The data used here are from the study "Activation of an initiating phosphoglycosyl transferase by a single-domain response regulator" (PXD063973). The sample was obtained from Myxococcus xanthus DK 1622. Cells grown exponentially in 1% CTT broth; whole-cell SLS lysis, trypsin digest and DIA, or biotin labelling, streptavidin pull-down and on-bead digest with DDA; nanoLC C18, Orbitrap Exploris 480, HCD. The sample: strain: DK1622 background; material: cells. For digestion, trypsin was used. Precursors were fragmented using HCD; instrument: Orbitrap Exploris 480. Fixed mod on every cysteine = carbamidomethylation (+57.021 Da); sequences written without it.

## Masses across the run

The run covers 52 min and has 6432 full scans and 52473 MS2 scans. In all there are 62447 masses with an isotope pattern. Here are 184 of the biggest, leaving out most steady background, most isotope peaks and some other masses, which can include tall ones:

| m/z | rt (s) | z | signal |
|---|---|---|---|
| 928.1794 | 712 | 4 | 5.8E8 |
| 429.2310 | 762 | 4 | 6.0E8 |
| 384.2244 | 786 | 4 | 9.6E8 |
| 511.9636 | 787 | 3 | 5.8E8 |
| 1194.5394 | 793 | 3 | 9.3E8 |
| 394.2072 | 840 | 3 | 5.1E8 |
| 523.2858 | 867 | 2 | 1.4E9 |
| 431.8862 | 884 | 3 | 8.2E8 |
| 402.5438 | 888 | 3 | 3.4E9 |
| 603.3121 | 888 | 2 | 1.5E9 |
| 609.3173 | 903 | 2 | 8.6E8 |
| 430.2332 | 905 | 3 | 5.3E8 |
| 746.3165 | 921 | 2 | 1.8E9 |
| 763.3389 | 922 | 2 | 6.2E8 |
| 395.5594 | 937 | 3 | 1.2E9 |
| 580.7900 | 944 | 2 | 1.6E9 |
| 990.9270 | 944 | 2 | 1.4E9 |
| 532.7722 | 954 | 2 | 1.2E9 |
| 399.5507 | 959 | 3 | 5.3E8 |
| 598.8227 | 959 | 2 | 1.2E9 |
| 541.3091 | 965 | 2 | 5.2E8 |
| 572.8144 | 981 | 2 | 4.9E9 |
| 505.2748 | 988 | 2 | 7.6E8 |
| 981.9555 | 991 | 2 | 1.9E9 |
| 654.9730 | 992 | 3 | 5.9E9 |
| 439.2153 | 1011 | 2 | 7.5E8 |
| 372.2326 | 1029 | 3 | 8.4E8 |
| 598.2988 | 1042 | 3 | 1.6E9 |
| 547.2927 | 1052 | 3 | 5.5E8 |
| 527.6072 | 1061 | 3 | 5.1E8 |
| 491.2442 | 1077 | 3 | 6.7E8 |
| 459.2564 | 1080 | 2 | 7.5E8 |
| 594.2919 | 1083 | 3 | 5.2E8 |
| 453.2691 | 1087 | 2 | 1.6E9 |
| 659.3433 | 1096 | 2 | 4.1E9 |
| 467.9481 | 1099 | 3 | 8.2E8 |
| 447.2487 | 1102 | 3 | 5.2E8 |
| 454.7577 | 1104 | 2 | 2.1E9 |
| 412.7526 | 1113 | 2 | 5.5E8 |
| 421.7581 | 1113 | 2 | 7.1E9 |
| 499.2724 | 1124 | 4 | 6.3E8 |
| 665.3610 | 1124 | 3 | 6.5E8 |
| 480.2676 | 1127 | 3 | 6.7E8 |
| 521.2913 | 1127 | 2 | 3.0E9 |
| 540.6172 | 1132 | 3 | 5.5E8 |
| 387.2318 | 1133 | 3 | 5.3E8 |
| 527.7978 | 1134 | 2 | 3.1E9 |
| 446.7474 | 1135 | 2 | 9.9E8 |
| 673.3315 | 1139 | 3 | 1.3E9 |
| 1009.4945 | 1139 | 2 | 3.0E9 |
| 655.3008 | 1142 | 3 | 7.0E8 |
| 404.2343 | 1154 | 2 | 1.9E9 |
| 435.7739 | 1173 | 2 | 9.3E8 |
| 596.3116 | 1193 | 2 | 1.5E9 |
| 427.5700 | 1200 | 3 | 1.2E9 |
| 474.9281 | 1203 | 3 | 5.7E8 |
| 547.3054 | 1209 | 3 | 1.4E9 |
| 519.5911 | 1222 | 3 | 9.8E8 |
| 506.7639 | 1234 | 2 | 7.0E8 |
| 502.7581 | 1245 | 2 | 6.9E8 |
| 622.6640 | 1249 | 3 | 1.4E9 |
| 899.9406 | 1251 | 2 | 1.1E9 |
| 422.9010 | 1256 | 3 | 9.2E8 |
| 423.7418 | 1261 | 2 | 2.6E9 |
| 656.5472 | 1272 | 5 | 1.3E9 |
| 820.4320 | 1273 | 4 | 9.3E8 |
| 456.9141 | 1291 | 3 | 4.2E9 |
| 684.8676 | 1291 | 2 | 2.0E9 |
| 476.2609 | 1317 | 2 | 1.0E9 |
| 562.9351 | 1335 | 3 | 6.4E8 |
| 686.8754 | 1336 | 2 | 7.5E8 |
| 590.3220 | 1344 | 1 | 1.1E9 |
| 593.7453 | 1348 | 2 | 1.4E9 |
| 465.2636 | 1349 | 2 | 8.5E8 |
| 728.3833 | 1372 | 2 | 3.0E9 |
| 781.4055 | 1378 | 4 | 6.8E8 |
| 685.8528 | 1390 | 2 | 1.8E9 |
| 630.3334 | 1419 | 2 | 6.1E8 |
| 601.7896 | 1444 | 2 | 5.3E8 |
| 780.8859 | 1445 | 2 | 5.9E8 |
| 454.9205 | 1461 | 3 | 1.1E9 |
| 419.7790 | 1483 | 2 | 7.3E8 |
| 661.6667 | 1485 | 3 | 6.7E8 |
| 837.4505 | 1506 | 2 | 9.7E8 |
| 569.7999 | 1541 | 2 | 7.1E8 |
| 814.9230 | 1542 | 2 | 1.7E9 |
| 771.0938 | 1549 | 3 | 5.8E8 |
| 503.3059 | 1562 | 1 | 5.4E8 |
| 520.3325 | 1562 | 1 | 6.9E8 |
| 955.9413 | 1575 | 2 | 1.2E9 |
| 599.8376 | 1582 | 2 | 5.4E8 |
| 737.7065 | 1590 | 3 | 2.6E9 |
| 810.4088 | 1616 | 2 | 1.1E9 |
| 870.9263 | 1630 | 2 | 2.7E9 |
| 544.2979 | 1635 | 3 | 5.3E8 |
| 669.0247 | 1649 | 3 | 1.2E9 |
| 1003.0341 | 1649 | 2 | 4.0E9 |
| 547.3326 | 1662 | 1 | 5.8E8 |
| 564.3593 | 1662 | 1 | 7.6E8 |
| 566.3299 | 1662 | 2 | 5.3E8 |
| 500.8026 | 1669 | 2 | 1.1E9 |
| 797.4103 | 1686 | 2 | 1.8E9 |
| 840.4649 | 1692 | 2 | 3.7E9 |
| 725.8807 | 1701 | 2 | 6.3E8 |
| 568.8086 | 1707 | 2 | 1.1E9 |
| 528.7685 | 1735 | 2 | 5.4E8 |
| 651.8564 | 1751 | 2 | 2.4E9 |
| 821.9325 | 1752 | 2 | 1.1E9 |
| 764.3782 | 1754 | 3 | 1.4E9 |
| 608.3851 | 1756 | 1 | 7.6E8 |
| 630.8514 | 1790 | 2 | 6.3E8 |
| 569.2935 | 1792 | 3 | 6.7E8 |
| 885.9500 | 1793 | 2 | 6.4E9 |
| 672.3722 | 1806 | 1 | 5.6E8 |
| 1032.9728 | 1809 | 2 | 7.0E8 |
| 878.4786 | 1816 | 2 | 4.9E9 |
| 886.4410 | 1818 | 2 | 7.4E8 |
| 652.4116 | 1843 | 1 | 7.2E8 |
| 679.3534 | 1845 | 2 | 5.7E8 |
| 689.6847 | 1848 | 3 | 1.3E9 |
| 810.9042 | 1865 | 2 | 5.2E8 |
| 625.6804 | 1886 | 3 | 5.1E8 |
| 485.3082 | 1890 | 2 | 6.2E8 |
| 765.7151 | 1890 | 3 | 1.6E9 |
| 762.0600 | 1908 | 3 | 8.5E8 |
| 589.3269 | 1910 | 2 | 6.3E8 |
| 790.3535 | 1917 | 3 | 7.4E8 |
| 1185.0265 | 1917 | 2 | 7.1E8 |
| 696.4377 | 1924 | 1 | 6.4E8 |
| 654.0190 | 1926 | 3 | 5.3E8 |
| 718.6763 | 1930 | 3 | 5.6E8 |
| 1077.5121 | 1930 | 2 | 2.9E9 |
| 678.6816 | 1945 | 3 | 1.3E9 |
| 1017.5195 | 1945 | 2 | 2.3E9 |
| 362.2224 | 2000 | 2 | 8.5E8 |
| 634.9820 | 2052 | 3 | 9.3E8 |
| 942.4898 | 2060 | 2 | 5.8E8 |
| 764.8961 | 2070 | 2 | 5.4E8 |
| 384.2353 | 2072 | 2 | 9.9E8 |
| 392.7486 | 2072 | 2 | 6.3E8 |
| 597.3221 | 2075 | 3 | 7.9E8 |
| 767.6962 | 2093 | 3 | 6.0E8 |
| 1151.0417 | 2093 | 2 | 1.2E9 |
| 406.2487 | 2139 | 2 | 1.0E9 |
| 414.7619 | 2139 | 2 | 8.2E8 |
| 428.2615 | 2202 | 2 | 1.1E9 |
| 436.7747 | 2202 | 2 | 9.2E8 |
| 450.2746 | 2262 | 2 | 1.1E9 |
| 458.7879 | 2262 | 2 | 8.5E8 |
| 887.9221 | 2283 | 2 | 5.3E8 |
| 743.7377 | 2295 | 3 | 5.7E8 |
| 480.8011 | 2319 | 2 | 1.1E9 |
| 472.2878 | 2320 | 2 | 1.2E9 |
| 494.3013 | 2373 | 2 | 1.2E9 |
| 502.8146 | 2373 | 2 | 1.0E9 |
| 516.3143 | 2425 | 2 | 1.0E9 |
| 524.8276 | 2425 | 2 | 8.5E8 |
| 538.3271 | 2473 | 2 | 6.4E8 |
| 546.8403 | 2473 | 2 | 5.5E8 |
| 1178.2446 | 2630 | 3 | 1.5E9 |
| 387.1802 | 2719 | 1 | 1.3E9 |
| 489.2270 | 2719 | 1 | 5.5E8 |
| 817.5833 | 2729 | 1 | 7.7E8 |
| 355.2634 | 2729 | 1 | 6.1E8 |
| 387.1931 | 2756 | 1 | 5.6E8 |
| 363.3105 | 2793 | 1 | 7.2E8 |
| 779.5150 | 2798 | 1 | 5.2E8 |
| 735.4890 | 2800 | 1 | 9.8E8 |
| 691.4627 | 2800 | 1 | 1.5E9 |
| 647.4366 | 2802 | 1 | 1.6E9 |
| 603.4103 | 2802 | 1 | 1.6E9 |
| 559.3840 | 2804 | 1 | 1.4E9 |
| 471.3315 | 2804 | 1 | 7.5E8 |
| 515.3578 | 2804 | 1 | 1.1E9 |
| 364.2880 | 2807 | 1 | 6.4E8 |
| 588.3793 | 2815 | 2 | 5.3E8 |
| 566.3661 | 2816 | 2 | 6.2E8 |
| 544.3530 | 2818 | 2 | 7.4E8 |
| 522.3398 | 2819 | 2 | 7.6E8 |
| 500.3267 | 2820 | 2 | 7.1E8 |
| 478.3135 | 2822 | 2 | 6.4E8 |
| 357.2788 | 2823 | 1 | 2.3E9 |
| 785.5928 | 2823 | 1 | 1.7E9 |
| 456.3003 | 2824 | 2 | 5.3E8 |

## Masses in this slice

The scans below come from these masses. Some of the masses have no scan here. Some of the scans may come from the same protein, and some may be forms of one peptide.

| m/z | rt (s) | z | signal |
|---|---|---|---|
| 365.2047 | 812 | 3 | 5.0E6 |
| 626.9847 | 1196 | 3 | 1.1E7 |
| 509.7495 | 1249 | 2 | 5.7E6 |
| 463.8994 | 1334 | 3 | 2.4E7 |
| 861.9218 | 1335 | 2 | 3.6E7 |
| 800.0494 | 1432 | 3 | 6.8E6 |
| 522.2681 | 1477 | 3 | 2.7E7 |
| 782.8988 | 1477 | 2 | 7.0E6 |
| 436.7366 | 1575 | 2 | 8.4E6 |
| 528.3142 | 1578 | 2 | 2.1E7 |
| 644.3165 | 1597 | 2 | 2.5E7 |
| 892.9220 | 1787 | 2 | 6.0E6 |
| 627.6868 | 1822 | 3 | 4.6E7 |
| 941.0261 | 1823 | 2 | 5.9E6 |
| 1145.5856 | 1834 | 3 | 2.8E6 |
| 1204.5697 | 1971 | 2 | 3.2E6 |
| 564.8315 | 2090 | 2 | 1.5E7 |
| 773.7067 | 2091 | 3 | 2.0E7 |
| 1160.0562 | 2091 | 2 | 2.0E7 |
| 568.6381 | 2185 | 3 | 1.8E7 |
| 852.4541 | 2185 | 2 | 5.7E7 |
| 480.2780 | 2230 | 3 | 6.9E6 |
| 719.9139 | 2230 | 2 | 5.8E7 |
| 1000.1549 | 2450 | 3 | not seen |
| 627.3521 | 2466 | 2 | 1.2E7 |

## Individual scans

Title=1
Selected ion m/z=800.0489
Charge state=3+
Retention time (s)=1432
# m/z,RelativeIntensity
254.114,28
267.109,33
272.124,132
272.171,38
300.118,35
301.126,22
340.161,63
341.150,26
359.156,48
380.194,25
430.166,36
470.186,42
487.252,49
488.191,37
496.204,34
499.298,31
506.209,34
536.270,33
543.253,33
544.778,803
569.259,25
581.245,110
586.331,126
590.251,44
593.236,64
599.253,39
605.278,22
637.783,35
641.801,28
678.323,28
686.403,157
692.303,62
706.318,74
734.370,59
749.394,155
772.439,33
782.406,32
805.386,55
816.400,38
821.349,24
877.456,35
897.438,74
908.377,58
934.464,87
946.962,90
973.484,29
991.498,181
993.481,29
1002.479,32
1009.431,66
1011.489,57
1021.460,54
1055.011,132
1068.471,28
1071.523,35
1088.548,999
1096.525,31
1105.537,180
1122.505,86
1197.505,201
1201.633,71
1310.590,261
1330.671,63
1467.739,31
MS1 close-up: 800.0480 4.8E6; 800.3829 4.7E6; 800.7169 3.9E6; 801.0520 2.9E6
Top hit: STTSEVYYHEIPGGQYSNLRP, very high, 99%
Ion assignments: 267.109 is internal HE, 272.124 is b3-H2O, 272.171 is y2, 340.161 is internal PGGQ, 359.156 is b4-H2O, 380.194 is internal HEI, 487.252 is y9-H2O++, 499.298 is y4, 506.209 is b5, 536.270 is y10-NH3++, 543.253 is internal YHEI, 544.778 is y10++, 586.331 is y5, 590.251 is b10-H2O++, 593.236 is internal YYHE, 599.253 is b10++, 605.278 is b6, 734.370 is y13++, 749.394 is y6, 877.456 is y7, 897.438 is y15++, 934.464 is y8, 946.962 is y16++, 973.484 is y9-H2O, 991.498 is y9, 1002.479 is y17-H2O++, 1011.489 is y17++, 1055.011 is y18++, 1068.471 is b9, 1071.523 is y10-NH3, 1088.548 is y10, 1096.525 is y19-H2O++, 1105.537 is y19++, 1197.505 is b10, 1201.633 is y11, 1310.590 is b11, 1330.671 is y12, 1467.739 is y13

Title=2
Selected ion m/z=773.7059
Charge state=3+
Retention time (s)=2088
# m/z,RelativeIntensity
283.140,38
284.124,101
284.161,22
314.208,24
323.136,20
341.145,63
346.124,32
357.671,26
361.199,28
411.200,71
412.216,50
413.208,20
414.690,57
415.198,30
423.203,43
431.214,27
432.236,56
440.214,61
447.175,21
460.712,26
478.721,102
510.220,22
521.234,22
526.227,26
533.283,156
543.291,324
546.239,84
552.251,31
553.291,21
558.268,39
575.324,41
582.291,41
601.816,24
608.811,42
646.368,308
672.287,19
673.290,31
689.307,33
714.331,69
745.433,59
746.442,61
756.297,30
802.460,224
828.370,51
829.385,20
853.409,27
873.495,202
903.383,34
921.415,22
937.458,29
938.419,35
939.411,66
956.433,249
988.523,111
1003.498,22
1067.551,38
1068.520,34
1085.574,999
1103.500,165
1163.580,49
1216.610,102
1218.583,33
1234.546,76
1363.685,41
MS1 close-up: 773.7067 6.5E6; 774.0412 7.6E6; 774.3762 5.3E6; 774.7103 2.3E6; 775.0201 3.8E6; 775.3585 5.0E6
Top hit: VTTEDPANQFMPDAGVITAWR, very high, 99%
Ion assignments: 283.140 is internal PAN, 284.124 is internal DPA, 284.161 is b3-H2O, 314.208 is internal VIT, 341.145 is internal PDAG, 346.124 is internal TED, 361.199 is y2, 411.200 is internal PANQ, 431.214 is b4, 432.236 is y3, 440.214 is internal PDAGV, 447.175 is internal TTED, 533.283 is y4, 543.291 is y10++, 546.239 is b5, 558.268 is internal PANQF, 608.811 is y11++, 646.368 is y5, 689.307 is internal PANQFM, 714.331 is b7, 745.433 is y6, 802.460 is y7, 828.370 is b8, 873.495 is y8, 938.419 is b9-H2O, 939.411 is b9-NH3, 956.433 is b9, 988.523 is y9, 1085.574 is y10, 1103.500 is b10, 1216.610 is y11, 1234.546 is b11, 1363.685 is y12

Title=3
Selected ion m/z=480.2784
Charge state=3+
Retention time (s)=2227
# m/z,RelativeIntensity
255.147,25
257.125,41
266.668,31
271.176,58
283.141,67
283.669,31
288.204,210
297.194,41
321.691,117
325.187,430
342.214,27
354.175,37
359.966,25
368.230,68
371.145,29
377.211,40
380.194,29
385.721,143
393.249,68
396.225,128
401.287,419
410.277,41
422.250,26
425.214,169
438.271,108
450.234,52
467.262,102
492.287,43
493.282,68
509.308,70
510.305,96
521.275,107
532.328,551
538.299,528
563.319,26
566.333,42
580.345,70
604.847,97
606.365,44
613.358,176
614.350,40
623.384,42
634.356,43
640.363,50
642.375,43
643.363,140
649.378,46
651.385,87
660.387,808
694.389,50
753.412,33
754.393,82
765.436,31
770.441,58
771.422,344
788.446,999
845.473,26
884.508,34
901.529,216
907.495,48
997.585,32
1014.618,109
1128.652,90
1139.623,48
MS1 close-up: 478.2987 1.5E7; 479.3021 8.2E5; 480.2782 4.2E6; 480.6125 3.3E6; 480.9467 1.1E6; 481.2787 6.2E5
Top hit: AAAPNLLQQMLLR, very high, 99%
Ion assignments: 257.125 is internal QQ, 266.668 is y4++, 271.176 is y2-NH3, 283.141 is internal APN, 288.204 is y2, 325.187 is internal PNL, 354.175 is internal AAPN, 396.225 is internal APNL, 401.287 is y3, 425.214 is b5, 438.271 is internal PNLL, 510.305 is a6, 521.275 is b6-NH3, 532.328 is y4, 538.299 is b6, 566.333 is internal PNLLQ, 604.847 is y10-NH3++, 613.358 is y10++, 623.384 is a7, 634.356 is b7-NH3, 640.363 is y11-NH3++, 643.363 is y5-NH3, 651.385 is b7, 660.387 is y5, 694.389 is internal PNLLQQ, 771.422 is y6-NH3, 788.446 is y6, 884.508 is y7-NH3, 901.529 is y7, 907.495 is b9, 997.585 is y8-NH3, 1014.618 is y8, 1128.652 is y9

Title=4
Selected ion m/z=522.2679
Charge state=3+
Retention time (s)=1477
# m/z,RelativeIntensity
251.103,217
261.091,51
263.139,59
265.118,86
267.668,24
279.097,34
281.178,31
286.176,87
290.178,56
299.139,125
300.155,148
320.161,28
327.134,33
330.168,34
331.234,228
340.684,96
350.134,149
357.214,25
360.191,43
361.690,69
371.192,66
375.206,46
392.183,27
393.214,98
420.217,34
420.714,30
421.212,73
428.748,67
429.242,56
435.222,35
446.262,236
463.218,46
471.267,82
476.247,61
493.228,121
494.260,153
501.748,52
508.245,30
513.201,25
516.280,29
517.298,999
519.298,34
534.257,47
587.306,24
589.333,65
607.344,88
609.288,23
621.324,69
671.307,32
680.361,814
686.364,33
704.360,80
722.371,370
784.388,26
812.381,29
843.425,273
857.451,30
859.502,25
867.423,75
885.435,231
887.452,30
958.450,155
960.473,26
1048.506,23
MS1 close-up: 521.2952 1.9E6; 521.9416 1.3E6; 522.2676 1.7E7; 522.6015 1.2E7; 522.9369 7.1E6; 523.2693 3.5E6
Top hit: TKYTLDYYADLAK, very high, 99%
Ion assignments: 251.103 is internal DY-CO, 265.118 is internal YT, 279.097 is internal DY, 299.139 is internal YY-CO, 300.155 is internal ADL, 327.134 is internal YY, 330.168 is internal TLD, 331.234 is y3, 340.684 is y6++, 350.134 is internal YAD, 361.690 is b6++, 371.192 is internal ADLA, 375.206 is b3-H2O, 392.183 is internal LDY, 393.214 is b3, 446.262 is y4, 463.218 is internal YADL, 476.247 is b4-H2O, 493.228 is internal YTLD, 494.260 is b4, 513.201 is internal DYYA, 517.298 is y5, 589.333 is b5-H2O, 607.344 is b5, 680.361 is y6, 704.360 is b6-H2O, 722.371 is b6, 843.425 is y7, 867.423 is b7-H2O, 885.435 is b7, 958.450 is y8, 1048.506 is b8

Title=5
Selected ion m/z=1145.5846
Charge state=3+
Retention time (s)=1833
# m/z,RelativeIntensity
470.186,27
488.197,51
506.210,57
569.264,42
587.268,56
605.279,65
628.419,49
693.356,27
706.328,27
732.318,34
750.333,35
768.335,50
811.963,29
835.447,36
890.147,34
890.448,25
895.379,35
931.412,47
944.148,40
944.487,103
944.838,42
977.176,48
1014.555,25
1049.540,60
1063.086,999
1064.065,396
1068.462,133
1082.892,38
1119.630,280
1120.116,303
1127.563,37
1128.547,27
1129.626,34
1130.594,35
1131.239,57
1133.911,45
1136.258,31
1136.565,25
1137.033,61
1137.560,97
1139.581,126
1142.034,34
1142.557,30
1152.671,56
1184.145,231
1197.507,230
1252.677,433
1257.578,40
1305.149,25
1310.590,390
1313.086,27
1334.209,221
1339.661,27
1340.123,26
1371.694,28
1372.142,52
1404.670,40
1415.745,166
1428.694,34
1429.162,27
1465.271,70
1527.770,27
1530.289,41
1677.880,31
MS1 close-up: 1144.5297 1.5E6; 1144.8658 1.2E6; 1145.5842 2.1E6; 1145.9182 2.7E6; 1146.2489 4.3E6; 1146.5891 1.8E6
Against scan 1, the neutral mass is about 1036.61 Da heavier. Recurring here: that scan's b5, b6, b9, b10 and b11. Shifted by that mass, divided by the ion's charge: that scan's y10++ to 1063.086 (y20++ here), y13++ to 1252.677 (y23++ here), y15++ to 1415.745 (y25++ here), y16++ to 1465.271 (y26++ here).
Top hit: STTSEVYYHEIPGGQYSNLRPQVAELGLLGR, high, 90%
Ion assignments: 488.197 is b5-H2O, 506.210 is b5, 587.268 is b6-H2O, 605.279 is b6, 628.419 is y6, 750.333 is b7-H2O, 768.335 is b7, 811.963 is y15++, 931.412 is b8, 1014.555 is y19++, 1063.086 is y20++, 1068.462 is b9, 1082.892 is y29+++, 1119.630 is y21++, 1139.581 is precursor-H2O+++, 1142.034 is b20++, 1152.671 is y11, 1184.145 is y22++, 1197.507 is b10, 1252.677 is y23++, 1310.590 is b11, 1334.209 is y24++, 1339.661 is b24++, 1415.745 is y25++, 1465.271 is y26++

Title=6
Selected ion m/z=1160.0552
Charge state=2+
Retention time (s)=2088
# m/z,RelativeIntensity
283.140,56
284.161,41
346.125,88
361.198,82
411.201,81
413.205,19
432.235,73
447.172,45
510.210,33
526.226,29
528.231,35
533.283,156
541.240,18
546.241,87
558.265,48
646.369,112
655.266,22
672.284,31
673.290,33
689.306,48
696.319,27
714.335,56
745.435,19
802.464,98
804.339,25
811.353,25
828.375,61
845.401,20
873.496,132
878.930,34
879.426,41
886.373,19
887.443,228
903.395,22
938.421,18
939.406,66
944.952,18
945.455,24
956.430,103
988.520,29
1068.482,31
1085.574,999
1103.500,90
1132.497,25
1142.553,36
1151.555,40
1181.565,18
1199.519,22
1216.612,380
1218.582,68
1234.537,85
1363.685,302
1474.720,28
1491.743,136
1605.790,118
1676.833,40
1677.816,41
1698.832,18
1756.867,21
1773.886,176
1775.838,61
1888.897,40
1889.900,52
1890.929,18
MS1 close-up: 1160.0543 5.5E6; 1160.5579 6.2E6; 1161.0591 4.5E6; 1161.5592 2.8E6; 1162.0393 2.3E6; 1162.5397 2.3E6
The same neutral mass as scan 2, at another charge and at about the same time. Recurring here: scan 2's y5, y6, y7, y8, y9, y10, y11 and y12.
Top hit: VTTEDPANQFMPDAGVITAWR, very high, 99%
Ion assignments: 283.140 is internal PAN, 284.161 is b3-H2O, 346.125 is internal TED, 361.198 is y2, 411.201 is internal PANQ, 413.205 is b4-H2O, 432.235 is y3, 447.172 is internal TTED, 528.231 is b5-H2O, 533.283 is y4, 546.241 is b5, 558.265 is internal PANQF, 646.369 is y5, 689.306 is internal PANQFM, 696.319 is b7-H2O, 714.335 is b7, 745.435 is y6, 802.464 is y7, 811.353 is b8-NH3, 828.375 is b8, 873.496 is y8, 878.930 is y16-NH3++, 879.426 is y16-NH3++ M+1, 887.443 is y16++, 938.421 is b9-H2O, 939.406 is b9-NH3, 944.952 is y17++, 945.455 is y17++ M+1, 956.430 is b9, 988.520 is y9, 1085.574 is y10, 1103.500 is b10, 1151.555 is precursor-NH3++, 1216.612 is y11, 1234.537 is b11, 1363.685 is y12, 1474.720 is y13-NH3, 1491.743 is y13, 1605.790 is y14, 1676.833 is y15, 1756.867 is y16-NH3, 1773.886 is y16, 1888.897 is y17, 1889.900 is y17 M+1

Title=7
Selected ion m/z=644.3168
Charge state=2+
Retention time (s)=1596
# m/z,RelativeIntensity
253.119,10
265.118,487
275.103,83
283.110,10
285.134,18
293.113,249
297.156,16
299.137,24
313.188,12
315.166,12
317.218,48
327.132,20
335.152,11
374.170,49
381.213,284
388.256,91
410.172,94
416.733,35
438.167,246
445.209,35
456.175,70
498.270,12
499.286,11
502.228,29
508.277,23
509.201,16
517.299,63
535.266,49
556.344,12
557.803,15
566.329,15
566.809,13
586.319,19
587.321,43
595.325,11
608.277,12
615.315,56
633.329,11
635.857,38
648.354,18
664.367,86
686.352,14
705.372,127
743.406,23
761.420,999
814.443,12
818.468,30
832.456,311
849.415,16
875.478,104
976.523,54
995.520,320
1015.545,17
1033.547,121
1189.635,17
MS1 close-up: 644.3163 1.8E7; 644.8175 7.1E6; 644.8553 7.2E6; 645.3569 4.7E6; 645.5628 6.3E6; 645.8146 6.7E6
Top hit: EYYAPFEAGLK, very high, 99%
Ion assignments: 265.118 is a2, 275.103 is b2-H2O, 293.113 is b2, 299.137 is internal YY-CO, 317.218 is y3, 327.132 is internal YY, 374.170 is internal PFE, 381.213 is y7++, 388.256 is y4, 416.733 is y8++, 438.167 is b3-H2O, 445.209 is internal APFE, 456.175 is b3, 499.286 is y5-H2O, 502.228 is internal PFEAG, 509.201 is b4-H2O, 517.299 is y5, 615.315 is internal PFEAGL, 664.367 is y6, 743.406 is y7-H2O, 761.420 is y7, 814.443 is y8-H2O, 832.456 is y8, 995.520 is y9

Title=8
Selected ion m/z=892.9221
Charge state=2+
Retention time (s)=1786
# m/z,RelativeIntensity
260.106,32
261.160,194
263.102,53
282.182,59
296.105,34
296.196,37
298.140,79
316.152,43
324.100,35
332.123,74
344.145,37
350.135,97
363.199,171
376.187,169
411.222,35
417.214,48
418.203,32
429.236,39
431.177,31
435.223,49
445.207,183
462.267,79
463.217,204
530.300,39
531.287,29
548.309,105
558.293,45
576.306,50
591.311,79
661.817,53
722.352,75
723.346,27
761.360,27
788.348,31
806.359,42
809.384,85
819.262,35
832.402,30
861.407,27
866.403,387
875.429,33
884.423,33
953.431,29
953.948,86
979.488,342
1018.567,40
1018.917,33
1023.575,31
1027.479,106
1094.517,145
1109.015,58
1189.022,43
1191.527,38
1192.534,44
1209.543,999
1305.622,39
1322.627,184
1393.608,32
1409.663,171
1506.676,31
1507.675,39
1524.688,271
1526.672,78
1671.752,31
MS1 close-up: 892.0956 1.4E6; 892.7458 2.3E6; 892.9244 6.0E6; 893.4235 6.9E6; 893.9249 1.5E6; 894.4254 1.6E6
Top hit: IFDSLN[Deamidated]DLGSMEVSTR, very high, 99%
Ion assignments: 261.160 is b2, 263.102 is internal FD, 298.140 is internal DSL-H2O, 316.152 is internal DSL, 332.123 is internal FDS-H2O, 344.145 is internal LN[Deamidated]D, 350.135 is internal FDS, 363.199 is y3, 376.187 is b3, 431.177 is internal DSLN[Deamidated], 435.223 is a4, 445.207 is b4-H2O, 462.267 is y4, 463.217 is b4, 548.309 is a5, 558.293 is b5-H2O, 576.306 is b5, 591.311 is y5, 661.817 is y12++, 722.352 is y6, 788.348 is b7-H2O, 806.359 is b7, 809.384 is y7, 866.403 is y8, 979.488 is y9, 1094.517 is y10, 1191.527 is y11-H2O, 1192.534 is y11-H2O M+1, 1209.543 is y11, 1322.627 is y12, 1409.663 is y13, 1506.676 is y14-H2O, 1507.675 is y14-H2O M+1, 1524.688 is y14, 1671.752 is y15

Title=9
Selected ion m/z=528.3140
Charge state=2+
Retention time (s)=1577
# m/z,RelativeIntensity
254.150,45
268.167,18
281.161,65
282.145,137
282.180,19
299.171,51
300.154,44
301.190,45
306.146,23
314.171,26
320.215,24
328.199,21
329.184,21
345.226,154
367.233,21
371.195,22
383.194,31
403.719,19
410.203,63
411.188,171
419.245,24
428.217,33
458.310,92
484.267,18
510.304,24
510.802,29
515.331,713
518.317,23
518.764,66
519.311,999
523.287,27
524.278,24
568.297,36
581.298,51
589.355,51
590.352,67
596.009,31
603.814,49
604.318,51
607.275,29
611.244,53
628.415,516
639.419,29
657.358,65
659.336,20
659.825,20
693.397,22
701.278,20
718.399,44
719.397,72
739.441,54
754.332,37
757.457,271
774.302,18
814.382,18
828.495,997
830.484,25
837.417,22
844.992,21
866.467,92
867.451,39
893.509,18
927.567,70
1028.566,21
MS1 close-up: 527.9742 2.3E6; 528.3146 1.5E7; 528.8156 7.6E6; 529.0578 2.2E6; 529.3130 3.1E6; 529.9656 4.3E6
Top hit: QVAELGLLGR, very high, 99%
Ion assignments: 281.161 is b3-H2O, 282.145 is b3-NH3, 299.171 is b3, 300.154 is internal VAE, 314.171 is internal AEL, 328.199 is y3-NH3, 345.226 is y3, 371.195 is internal AELG, 410.203 is b4-H2O, 411.188 is b4-NH3, 428.217 is b4, 458.310 is y4, 515.331 is y5, 519.311 is precursor-H2O++, 523.287 is b5-H2O, 524.278 is b5-NH3, 581.298 is b6-NH3, 628.415 is y6, 693.397 is b7-H2O, 739.441 is y7-H2O, 757.457 is y7, 828.495 is y8, 927.567 is y9

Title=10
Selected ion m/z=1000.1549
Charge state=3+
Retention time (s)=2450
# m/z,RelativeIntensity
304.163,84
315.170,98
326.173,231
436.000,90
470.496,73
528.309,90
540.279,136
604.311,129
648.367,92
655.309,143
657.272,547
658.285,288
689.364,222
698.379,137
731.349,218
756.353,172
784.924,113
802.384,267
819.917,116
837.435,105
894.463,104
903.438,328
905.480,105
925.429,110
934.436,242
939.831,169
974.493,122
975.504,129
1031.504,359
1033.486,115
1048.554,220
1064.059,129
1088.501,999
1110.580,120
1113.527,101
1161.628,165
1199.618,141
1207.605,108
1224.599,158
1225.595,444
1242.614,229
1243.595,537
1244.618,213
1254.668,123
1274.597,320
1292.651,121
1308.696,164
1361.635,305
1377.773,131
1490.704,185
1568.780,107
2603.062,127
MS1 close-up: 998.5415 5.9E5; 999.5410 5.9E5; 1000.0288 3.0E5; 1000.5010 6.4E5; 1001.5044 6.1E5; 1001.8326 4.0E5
Top hit: VAPATAHLASELFSLESWGGATFDTTYR, high, 90%
Ion assignments: 540.279 is y4, 655.309 is y5, 689.364 is b14-H2O++, 698.379 is b14++, 802.384 is y6, 903.438 is y7, 975.504 is b19-H2O++, 1031.504 is y9, 1048.554 is b11, 1088.501 is y10, 1161.628 is b12, 1244.618 is y22++, 1274.597 is y11, 1308.696 is b13, 1361.635 is y12

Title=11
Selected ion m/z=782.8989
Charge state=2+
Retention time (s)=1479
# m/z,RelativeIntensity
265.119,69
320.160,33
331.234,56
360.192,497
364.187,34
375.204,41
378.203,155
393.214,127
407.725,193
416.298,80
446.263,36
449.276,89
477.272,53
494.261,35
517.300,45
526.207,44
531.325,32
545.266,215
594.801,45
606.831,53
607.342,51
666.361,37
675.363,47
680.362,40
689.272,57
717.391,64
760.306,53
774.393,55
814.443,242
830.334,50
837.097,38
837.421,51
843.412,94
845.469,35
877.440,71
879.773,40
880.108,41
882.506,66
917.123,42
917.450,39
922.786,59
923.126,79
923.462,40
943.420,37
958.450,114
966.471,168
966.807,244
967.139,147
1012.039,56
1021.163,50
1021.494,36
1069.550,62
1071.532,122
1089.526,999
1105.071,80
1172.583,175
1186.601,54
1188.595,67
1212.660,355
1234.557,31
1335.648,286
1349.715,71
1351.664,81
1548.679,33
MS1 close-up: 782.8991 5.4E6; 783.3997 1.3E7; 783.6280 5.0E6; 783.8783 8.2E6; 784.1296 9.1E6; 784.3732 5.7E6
The same neutral mass as scan 4, at another charge and at about the same time. Recurring here: that scan's b3, b4, b5, y3, y4, y5, y6 and y8.
Top hit: TKYTLDYYADLAK, very high, 99%
Ion assignments: 331.234 is y3, 375.204 is b3-H2O, 393.214 is b3, 446.263 is y4, 494.261 is b4, 517.300 is y5, 607.342 is b5, 680.362 is y6, 774.393 is precursor-NH3++, 958.450 is y8, 1071.532 is y9, 1172.583 is y10, 1234.557 is b10, 1335.648 is y11

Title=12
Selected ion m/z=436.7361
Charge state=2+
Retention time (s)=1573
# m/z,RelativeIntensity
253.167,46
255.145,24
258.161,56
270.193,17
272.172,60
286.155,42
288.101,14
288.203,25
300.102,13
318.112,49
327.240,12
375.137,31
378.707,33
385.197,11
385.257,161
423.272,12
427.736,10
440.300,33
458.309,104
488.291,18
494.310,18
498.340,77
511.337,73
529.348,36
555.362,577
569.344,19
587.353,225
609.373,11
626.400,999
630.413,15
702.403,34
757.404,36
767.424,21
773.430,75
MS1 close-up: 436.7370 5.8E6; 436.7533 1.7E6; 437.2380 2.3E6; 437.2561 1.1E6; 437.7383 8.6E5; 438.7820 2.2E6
Top hit: DMAGLLRP, very high, 99%
Ion assignments: 255.145 is y2-NH3, 270.193 is internal LR, 272.172 is y2, 300.102 is b3-H2O, 318.112 is b3, 375.137 is b4, 385.257 is y3, 427.736 is precursor-H2O++, 440.300 is internal GLLR, 498.340 is y4, 555.362 is y5, 609.373 is y6-NH3, 626.400 is y6, 757.404 is b7

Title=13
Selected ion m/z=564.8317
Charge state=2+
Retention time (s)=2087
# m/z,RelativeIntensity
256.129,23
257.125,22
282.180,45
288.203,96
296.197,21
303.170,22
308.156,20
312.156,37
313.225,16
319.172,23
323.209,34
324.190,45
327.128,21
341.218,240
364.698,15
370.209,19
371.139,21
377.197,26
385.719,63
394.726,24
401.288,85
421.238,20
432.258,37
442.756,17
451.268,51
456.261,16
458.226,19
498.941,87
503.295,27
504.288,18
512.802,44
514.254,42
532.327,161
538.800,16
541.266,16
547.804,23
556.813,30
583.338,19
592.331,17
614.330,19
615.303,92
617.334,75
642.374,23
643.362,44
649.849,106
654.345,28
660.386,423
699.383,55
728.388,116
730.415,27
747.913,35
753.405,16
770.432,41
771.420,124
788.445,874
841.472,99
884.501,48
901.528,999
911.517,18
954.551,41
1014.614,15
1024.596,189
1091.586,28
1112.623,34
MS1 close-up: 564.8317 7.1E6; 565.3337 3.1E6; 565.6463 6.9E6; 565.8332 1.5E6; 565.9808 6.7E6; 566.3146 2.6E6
Relative to scan 3, the neutral mass is about 310.16 Da lighter. Recurring here: that scan's y2, y3, y4, y5, y6, y7 and y8. Moved by the same mass: scan 3's b7 to 341.218 (b3 here).
Top hit: NLLQQMLLR, very high, 99%
Ion assignments: 257.125 is internal QQ, 288.203 is y2, 313.225 is a3, 323.209 is b3-H2O, 324.190 is b3-NH3, 341.218 is b3, 370.209 is internal LQQ, 394.726 is y6++, 401.288 is y3, 442.756 is y7-NH3++, 451.268 is y7++, 532.327 is y4, 643.362 is y5-NH3, 660.386 is y5, 771.420 is y6-NH3, 788.445 is y6, 884.501 is y7-NH3, 901.528 is y7, 954.551 is b8, 1014.614 is y8

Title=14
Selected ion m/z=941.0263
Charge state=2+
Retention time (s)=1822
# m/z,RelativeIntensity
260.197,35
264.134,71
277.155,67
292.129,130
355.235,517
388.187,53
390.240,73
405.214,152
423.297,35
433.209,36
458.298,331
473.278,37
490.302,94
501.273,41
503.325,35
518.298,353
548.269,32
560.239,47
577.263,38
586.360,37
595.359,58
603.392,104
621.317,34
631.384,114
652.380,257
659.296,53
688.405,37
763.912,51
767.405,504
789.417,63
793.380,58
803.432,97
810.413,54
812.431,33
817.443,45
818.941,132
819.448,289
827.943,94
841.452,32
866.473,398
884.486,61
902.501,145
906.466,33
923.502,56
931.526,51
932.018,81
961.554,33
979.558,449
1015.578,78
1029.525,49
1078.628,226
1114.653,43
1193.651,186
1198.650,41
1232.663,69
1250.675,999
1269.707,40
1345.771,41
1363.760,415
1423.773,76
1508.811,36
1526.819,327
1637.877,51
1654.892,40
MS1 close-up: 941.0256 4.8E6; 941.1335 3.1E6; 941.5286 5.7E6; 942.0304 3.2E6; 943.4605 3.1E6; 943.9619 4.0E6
Top hit: LLQYLGDVIVN[Deamidated]GHPTIK, very high, 99%
Ion assignments: 260.197 is y2, 264.134 is internal QY-CO, 277.155 is internal YL, 292.129 is internal QY, 355.235 is b3, 405.214 is internal LQY, 458.298 is y4, 490.302 is a4, 501.273 is b4-NH3, 518.298 is b4, 595.359 is y5, 631.384 is b5, 652.380 is y6, 688.405 is b6, 763.912 is y14++, 767.405 is y7, 803.432 is b7, 818.941 is y15-H2O++, 827.943 is y15++, 866.473 is y8, 884.486 is y16++, 902.501 is b8, 932.018 is precursor-H2O++, 961.554 is y9-H2O, 979.558 is y9, 1015.578 is b9, 1078.628 is y10, 1114.653 is b10, 1193.651 is y11, 1232.663 is y12-H2O, 1250.675 is y12, 1363.760 is y13, 1508.811 is y14-H2O, 1526.819 is y14, 1654.892 is y15

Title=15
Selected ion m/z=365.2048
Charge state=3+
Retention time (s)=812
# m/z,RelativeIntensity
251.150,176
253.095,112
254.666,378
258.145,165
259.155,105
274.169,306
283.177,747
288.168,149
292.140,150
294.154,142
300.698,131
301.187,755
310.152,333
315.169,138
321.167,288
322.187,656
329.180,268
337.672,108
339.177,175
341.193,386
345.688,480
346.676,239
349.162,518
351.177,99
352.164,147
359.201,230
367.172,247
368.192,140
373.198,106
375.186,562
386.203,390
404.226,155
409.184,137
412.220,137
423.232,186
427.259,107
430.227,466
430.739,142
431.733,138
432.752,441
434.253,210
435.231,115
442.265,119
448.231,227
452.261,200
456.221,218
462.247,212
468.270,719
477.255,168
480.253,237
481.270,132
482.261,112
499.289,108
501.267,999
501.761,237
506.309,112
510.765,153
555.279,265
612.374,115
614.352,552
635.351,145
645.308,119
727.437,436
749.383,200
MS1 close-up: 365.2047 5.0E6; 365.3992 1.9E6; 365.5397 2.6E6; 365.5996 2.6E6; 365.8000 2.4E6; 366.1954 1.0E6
Top hit: GTAHILAEKGP, very high, 99%
Ion assignments: 283.177 is y3-H2O, 288.168 is b6-H2O++, 292.140 is internal TAH-H2O, 301.187 is y3, 310.152 is internal TAH, 315.169 is internal EKG, 322.187 is internal AHI, 329.180 is internal AEK, 339.177 is a4, 349.162 is b4-H2O, 359.201 is precursor-H2O+++, 367.172 is b4, 386.203 is internal AEKG, 412.220 is y4-H2O, 423.232 is internal TAHI, 430.227 is y4, 432.752 is y8++, 442.265 is internal LAEK, 452.261 is b9-H2O++, 462.247 is b5-H2O, 468.270 is y9++, 480.253 is b5, 501.267 is y5, 614.352 is y6, 727.437 is y7

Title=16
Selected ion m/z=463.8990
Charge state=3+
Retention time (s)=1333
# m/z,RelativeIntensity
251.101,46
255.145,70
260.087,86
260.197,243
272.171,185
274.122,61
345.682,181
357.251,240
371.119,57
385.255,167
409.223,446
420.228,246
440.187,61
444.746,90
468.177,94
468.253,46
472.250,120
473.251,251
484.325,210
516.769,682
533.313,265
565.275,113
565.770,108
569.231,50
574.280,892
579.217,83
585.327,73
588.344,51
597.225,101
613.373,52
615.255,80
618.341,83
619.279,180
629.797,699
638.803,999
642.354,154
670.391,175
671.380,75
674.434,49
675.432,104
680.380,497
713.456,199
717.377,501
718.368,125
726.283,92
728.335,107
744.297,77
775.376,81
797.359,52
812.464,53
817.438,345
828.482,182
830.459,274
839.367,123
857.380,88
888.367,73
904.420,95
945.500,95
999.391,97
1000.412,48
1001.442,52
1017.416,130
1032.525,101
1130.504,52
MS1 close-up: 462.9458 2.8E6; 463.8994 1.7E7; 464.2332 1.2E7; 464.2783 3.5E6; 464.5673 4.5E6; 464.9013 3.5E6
Top hit: IEDSGAHFLCIK, very high, 99%
Ion assignments: 260.087 is internal DSG, 260.197 is y2, 274.122 is internal LC, 409.223 is y6++, 420.228 is y3, 444.746 is y7++, 473.251 is y8++, 516.769 is y9++, 533.313 is y4, 565.275 is y10-H2O++, 565.770 is y10-NH3++, 574.280 is y10++, 629.797 is y11-H2O++, 638.803 is y11++, 680.380 is y5, 817.438 is y6, 839.367 is b8-H2O, 857.380 is b8, 945.500 is y8, 1032.525 is y9, 1130.504 is b10

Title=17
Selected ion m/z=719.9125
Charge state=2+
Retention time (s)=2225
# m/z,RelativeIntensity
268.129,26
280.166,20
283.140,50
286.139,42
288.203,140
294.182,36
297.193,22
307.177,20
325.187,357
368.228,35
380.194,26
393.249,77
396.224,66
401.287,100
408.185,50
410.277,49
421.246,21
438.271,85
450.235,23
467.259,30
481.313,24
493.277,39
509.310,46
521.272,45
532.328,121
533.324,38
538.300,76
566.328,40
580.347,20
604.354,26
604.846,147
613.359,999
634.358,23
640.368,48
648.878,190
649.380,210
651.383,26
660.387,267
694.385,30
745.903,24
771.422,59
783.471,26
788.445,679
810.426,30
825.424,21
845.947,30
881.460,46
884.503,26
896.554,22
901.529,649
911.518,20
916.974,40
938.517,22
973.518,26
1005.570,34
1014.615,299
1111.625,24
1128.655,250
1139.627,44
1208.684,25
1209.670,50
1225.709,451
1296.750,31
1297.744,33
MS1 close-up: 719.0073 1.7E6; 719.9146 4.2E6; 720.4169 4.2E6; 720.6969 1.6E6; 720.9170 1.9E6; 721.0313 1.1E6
The same neutral mass as scan 3, at another charge and at about the same time. The peaks in common include that scan's y3, y4, y5, y6, y7, y8, y9 and y10++.
Top hit: AAAPNLLQQMLLR, very high, 99%
Ion assignments: 283.140 is internal APN, 288.203 is y2, 325.187 is internal PNL, 396.224 is internal APNL, 401.287 is y3, 408.185 is b5-NH3, 438.271 is internal PNLL, 521.272 is b6-NH3, 532.328 is y4, 538.300 is b6, 566.328 is internal PNLLQ, 604.846 is y10-NH3++, 613.359 is y10++, 634.358 is b7-NH3, 640.368 is y11-NH3++, 648.878 is y11++, 649.380 is y11++ M+1, 651.383 is b7, 660.387 is y5, 694.385 is internal PNLLQQ, 771.422 is y6-NH3, 788.445 is y6, 884.503 is y7-NH3, 901.529 is y7, 1014.615 is y8, 1111.625 is y9-NH3, 1128.655 is y9, 1208.684 is y10-NH3, 1225.709 is y10, 1296.750 is y11, 1297.744 is y11 M+1
Likely interfering peptide: VDAVMSNSFGFGGTNAVLVFK, charge 3, m/z 720.70; its peaks: 286.139 is b3, 294.182 is y2, 393.249 is y3, 1005.570 is y10, 1209.670 is y12

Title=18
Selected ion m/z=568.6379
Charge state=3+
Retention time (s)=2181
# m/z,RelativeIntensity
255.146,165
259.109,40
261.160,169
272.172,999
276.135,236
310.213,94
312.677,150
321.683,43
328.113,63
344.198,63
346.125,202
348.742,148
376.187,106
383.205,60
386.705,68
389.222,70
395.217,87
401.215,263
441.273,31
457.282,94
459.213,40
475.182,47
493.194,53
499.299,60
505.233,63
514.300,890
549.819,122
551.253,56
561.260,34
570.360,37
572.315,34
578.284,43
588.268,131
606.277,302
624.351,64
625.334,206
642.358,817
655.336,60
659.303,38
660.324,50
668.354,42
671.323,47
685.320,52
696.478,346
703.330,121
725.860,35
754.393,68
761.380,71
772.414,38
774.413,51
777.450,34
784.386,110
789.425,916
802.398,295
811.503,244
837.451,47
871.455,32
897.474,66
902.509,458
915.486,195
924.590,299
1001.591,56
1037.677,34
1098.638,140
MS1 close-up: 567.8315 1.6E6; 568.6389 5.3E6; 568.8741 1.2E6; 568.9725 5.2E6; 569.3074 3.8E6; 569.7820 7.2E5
Top hit: FIDETPVLFQLEPR, very high, 99%
Ion assignments: 255.146 is y2-NH3, 261.160 is b2, 272.172 is y2, 276.135 is internal FQ, 310.213 is internal PVL, 312.677 is y5-H2O++, 321.683 is y5++, 328.113 is internal DET-H2O, 346.125 is internal DET, 376.187 is b3, 383.205 is y3-H2O, 386.705 is y6-NH3++, 389.222 is internal LFQ, 395.217 is y6++, 401.215 is y3, 457.282 is internal PVLF, 505.233 is b4, 514.300 is y4, 549.819 is y9++, 578.284 is a5, 588.268 is b5-H2O, 606.277 is b5, 624.351 is y5-H2O, 625.334 is y5-NH3, 642.358 is y5, 685.320 is b6-H2O, 703.330 is b6, 784.386 is b7-H2O, 789.425 is y6, 802.398 is b7, 897.474 is b8-H2O, 902.509 is y7, 915.486 is b8, 1098.638 is y9
Likely interfering peptide: VLIDPVLVLR, charge 2, m/z 568.87; its peaks: 441.273 is b4, 696.478 is y6, 811.503 is y7, 924.590 is y8, 1037.677 is y9

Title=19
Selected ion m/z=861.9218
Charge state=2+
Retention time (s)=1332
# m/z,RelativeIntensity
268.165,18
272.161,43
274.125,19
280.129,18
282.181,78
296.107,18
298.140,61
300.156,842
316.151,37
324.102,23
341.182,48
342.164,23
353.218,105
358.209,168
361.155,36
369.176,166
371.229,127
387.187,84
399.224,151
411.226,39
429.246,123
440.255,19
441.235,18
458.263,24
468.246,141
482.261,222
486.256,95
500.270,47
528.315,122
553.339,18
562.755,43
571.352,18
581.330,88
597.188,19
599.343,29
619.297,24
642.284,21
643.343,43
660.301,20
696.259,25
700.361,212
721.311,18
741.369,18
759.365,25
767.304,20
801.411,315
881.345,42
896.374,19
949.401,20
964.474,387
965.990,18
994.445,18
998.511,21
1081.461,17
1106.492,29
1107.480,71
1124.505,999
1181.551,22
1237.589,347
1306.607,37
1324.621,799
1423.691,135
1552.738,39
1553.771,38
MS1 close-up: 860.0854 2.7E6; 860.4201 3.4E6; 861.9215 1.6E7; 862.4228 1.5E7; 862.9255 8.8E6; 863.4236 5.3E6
Top hit: VAEVSICYTGDVANPK, very high, 99%
Ion assignments: 272.161 is a3, 274.125 is internal IC, 296.107 is internal CY-CO, 298.140 is internal EVS-H2O, 300.156 is b3, 316.151 is internal EVS, 324.102 is internal CY, 341.182 is y3-NH3, 358.209 is y3, 361.155 is internal SIC, 371.229 is a4, 387.187 is internal AEVS, 399.224 is b4, 429.246 is y4, 458.263 is a5, 468.246 is b5-H2O, 486.256 is b5, 528.315 is y5, 562.755 is y10++, 581.330 is b6-H2O, 599.343 is b6, 619.297 is y11++, 643.343 is y6, 700.361 is y7, 759.365 is b7, 801.411 is y8, 964.474 is y9, 1106.492 is y10-H2O, 1107.480 is y10-NH3, 1124.505 is y10, 1237.589 is y11, 1306.607 is y12-H2O, 1324.621 is y12, 1423.691 is y13, 1552.738 is y14

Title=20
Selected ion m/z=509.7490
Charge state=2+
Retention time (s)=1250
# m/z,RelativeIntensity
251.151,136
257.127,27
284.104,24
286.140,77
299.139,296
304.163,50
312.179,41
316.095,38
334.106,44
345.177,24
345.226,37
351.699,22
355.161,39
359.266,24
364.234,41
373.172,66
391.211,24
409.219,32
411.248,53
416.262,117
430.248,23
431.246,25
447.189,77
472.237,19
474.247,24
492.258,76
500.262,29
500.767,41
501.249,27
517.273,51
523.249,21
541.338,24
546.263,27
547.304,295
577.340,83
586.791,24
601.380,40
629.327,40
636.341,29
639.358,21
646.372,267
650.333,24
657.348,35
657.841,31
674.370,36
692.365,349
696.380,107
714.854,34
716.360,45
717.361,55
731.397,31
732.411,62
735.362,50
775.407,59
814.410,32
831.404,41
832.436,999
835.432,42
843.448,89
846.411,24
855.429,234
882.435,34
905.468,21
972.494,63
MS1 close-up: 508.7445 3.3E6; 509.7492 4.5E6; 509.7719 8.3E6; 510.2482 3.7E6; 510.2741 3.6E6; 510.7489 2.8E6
Top hit: YYDSMLVK, very high, 98%
Ion assignments: 299.139 is a2, 359.266 is y3, 577.340 is y5, 692.365 is y6, 855.429 is y7

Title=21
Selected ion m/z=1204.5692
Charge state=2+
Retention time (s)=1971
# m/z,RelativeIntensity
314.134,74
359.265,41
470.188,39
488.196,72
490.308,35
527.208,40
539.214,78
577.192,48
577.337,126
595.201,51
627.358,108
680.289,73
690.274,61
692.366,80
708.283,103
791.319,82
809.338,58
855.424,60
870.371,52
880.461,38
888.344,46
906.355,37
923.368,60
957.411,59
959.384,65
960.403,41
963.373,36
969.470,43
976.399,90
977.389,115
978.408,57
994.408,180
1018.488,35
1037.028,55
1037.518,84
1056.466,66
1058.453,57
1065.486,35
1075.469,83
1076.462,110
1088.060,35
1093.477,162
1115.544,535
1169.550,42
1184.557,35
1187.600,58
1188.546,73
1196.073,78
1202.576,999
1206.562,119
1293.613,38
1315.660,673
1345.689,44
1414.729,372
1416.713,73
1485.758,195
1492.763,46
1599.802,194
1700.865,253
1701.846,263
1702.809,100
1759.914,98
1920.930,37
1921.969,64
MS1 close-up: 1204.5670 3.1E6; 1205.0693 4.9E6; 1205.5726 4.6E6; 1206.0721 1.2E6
Against scan 20, the neutral mass is about 1389.64 Da heavier. The peaks in common include scan 20's y3, y5, y6 and y7.
Top hit: LDGSN[Deamidated]GYTNAVISPYYDSMLVK, high, 95%
Ion assignments: 359.265 is y3, 470.188 is b5-H2O, 488.196 is b5, 490.308 is y4, 527.208 is b6-H2O, 539.214 is internal PYYD, 577.337 is y5, 680.289 is a7, 690.274 is b7-H2O, 692.366 is y6, 708.283 is b7, 791.319 is b8-H2O, 809.338 is b8, 855.424 is y7, 906.355 is b9-NH3, 923.368 is b9, 976.399 is b10-H2O, 977.389 is b10-NH3, 994.408 is b10, 1018.488 is y8, 1065.486 is a11, 1075.469 is b11-H2O, 1076.462 is b11-NH3, 1093.477 is b11, 1115.544 is y9, 1184.557 is y10-H2O, 1188.546 is b12-H2O, 1202.576 is y10, 1206.562 is b12, 1315.660 is y11, 1414.729 is y12, 1485.758 is y13, 1599.802 is y14, 1700.865 is y15, 1920.930 is y17

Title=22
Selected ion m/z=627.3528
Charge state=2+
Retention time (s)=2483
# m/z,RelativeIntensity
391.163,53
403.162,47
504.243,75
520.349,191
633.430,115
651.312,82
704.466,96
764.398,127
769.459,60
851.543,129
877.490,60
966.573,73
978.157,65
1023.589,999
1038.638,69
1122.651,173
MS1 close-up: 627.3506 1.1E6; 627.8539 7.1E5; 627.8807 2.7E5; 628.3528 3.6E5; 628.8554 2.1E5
Top hit: MVGDFAIFLLK, very high, 99%
Ion assignments: 391.163 is internal GDFA, 403.162 is b4, 520.349 is y4, 633.430 is y5, 704.466 is y6, 851.543 is y7, 966.573 is y8, 1023.589 is y9, 1122.651 is y10

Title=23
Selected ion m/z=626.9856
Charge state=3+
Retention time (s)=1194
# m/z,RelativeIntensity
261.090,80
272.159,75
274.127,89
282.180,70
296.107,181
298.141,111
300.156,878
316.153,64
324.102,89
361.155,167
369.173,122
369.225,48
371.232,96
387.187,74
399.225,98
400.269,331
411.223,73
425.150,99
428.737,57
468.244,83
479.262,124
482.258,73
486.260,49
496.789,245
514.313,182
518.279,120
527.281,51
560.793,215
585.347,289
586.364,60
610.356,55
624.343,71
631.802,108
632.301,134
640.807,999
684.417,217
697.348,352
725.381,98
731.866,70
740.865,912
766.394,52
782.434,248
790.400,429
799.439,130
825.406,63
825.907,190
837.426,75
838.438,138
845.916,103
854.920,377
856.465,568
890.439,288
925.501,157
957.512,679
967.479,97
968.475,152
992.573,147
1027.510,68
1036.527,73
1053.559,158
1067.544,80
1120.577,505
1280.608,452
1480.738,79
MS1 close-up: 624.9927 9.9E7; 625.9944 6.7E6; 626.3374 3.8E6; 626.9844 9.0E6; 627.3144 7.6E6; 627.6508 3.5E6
Against scan 19, this peptide measures about 156.11 Da heavier. The peaks in common include that scan's b3, b4 and b5. Moved by the same mass: that scan's y3 to 514.313 (y4 here), y4 to 585.347 (y5 here), y5 to 684.417 (y6 here), y6 to 799.439 (y7 here), y7 to 856.465 (y8 here).
Top hit: VAEVSICYTGDVANPKR, very high, 99%
Ion assignments: 272.159 is a3, 296.107 is internal CY-CO, 298.141 is internal EVS-H2O, 300.156 is b3, 316.153 is internal EVS, 324.102 is internal CY, 361.155 is internal SIC, 371.232 is a4, 387.187 is internal AEVS, 399.225 is b4, 400.269 is y3, 425.150 is internal CYT, 428.737 is y8++, 468.244 is b5-H2O, 479.262 is y9++, 486.260 is b5, 514.313 is y4, 560.793 is y10++, 585.347 is y5, 631.802 is y11-H2O++, 632.301 is y11-NH3++, 640.807 is y11++, 684.417 is y6, 697.348 is y12++, 731.866 is y13-H2O++, 740.865 is y13++, 790.400 is y14++, 799.439 is y7, 845.916 is y15-H2O++, 854.920 is y15++, 856.465 is y8, 890.439 is y16++, 957.512 is y9, 1120.577 is y10, 1280.608 is y11, 1480.738 is y13

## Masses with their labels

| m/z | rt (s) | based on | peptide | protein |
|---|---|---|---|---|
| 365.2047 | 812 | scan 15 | GTAHILAEKGP | pyc |
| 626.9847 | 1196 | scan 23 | VAEVSICYTGDVANPKR | pyc |
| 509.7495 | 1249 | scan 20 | YYDSMLVK | pyc |
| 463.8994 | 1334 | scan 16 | IEDSGAHFLCIK | pyc |
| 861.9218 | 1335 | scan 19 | VAEVSICYTGDVANPK | pyc |
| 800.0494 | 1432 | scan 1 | STTSEVYYHEIPGGQYSNLRP | pyc |
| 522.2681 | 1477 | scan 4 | TKYTLDYYADLAK | pyc |
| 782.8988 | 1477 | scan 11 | TKYTLDYYADLAK | pyc |
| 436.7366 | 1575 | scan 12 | DMAGLLRP | pyc |
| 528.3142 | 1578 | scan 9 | QVAELGLLGR | pyc |
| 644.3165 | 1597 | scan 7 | EYYAPFEAGLK | pyc |
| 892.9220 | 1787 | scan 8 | IFDSLN[Deamidated]DLGSMEVSTR | pyc |
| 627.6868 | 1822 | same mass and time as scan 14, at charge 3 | LLQYLGDVIVN[Deamidated]GHPTIK | pyc |
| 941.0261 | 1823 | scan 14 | LLQYLGDVIVN[Deamidated]GHPTIK | pyc |
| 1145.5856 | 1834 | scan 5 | STTSEVYYHEIPGGQYSNLRPQVAELGLLGR | pyc |
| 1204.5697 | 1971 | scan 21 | LDGSN[Deamidated]GYTNAVISPYYDSMLVK | pyc |
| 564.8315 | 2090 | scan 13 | NLLQQMLLR | pyc |
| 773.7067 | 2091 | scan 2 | VTTEDPANQFMPDAGVITAWR | pyc |
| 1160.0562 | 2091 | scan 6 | VTTEDPANQFMPDAGVITAWR | pyc |
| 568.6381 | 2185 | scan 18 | FIDETPVLFQLEPR | pyc |
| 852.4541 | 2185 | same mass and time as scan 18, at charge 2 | FIDETPVLFQLEPR | pyc |
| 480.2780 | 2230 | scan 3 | AAAPNLLQQMLLR | pyc |
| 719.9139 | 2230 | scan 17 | AAAPNLLQQMLLR | pyc |
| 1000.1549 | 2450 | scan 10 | VAPATAHLASELFSLESWGGATFDTTYR | pyc |
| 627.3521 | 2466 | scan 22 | MVGDFAIFLLK | pyc |

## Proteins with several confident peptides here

- Scans 1, 2, 3, 4, 5, 6, 7, 8, 9, 10, 11, 12, 13, 14, 15, 16, 17, 18, 19, 20, 21, 22 and 23: 20 peptides of Pyruvate carboxylase (pyc, Q1D5L2). These scans cover residues 352-372, 381-402, 454-467, 474-490, 516-526, 566-593, 608-620, 652-667, 675-704, 706-725, 818-859 and 886-896 of its 1164 residues.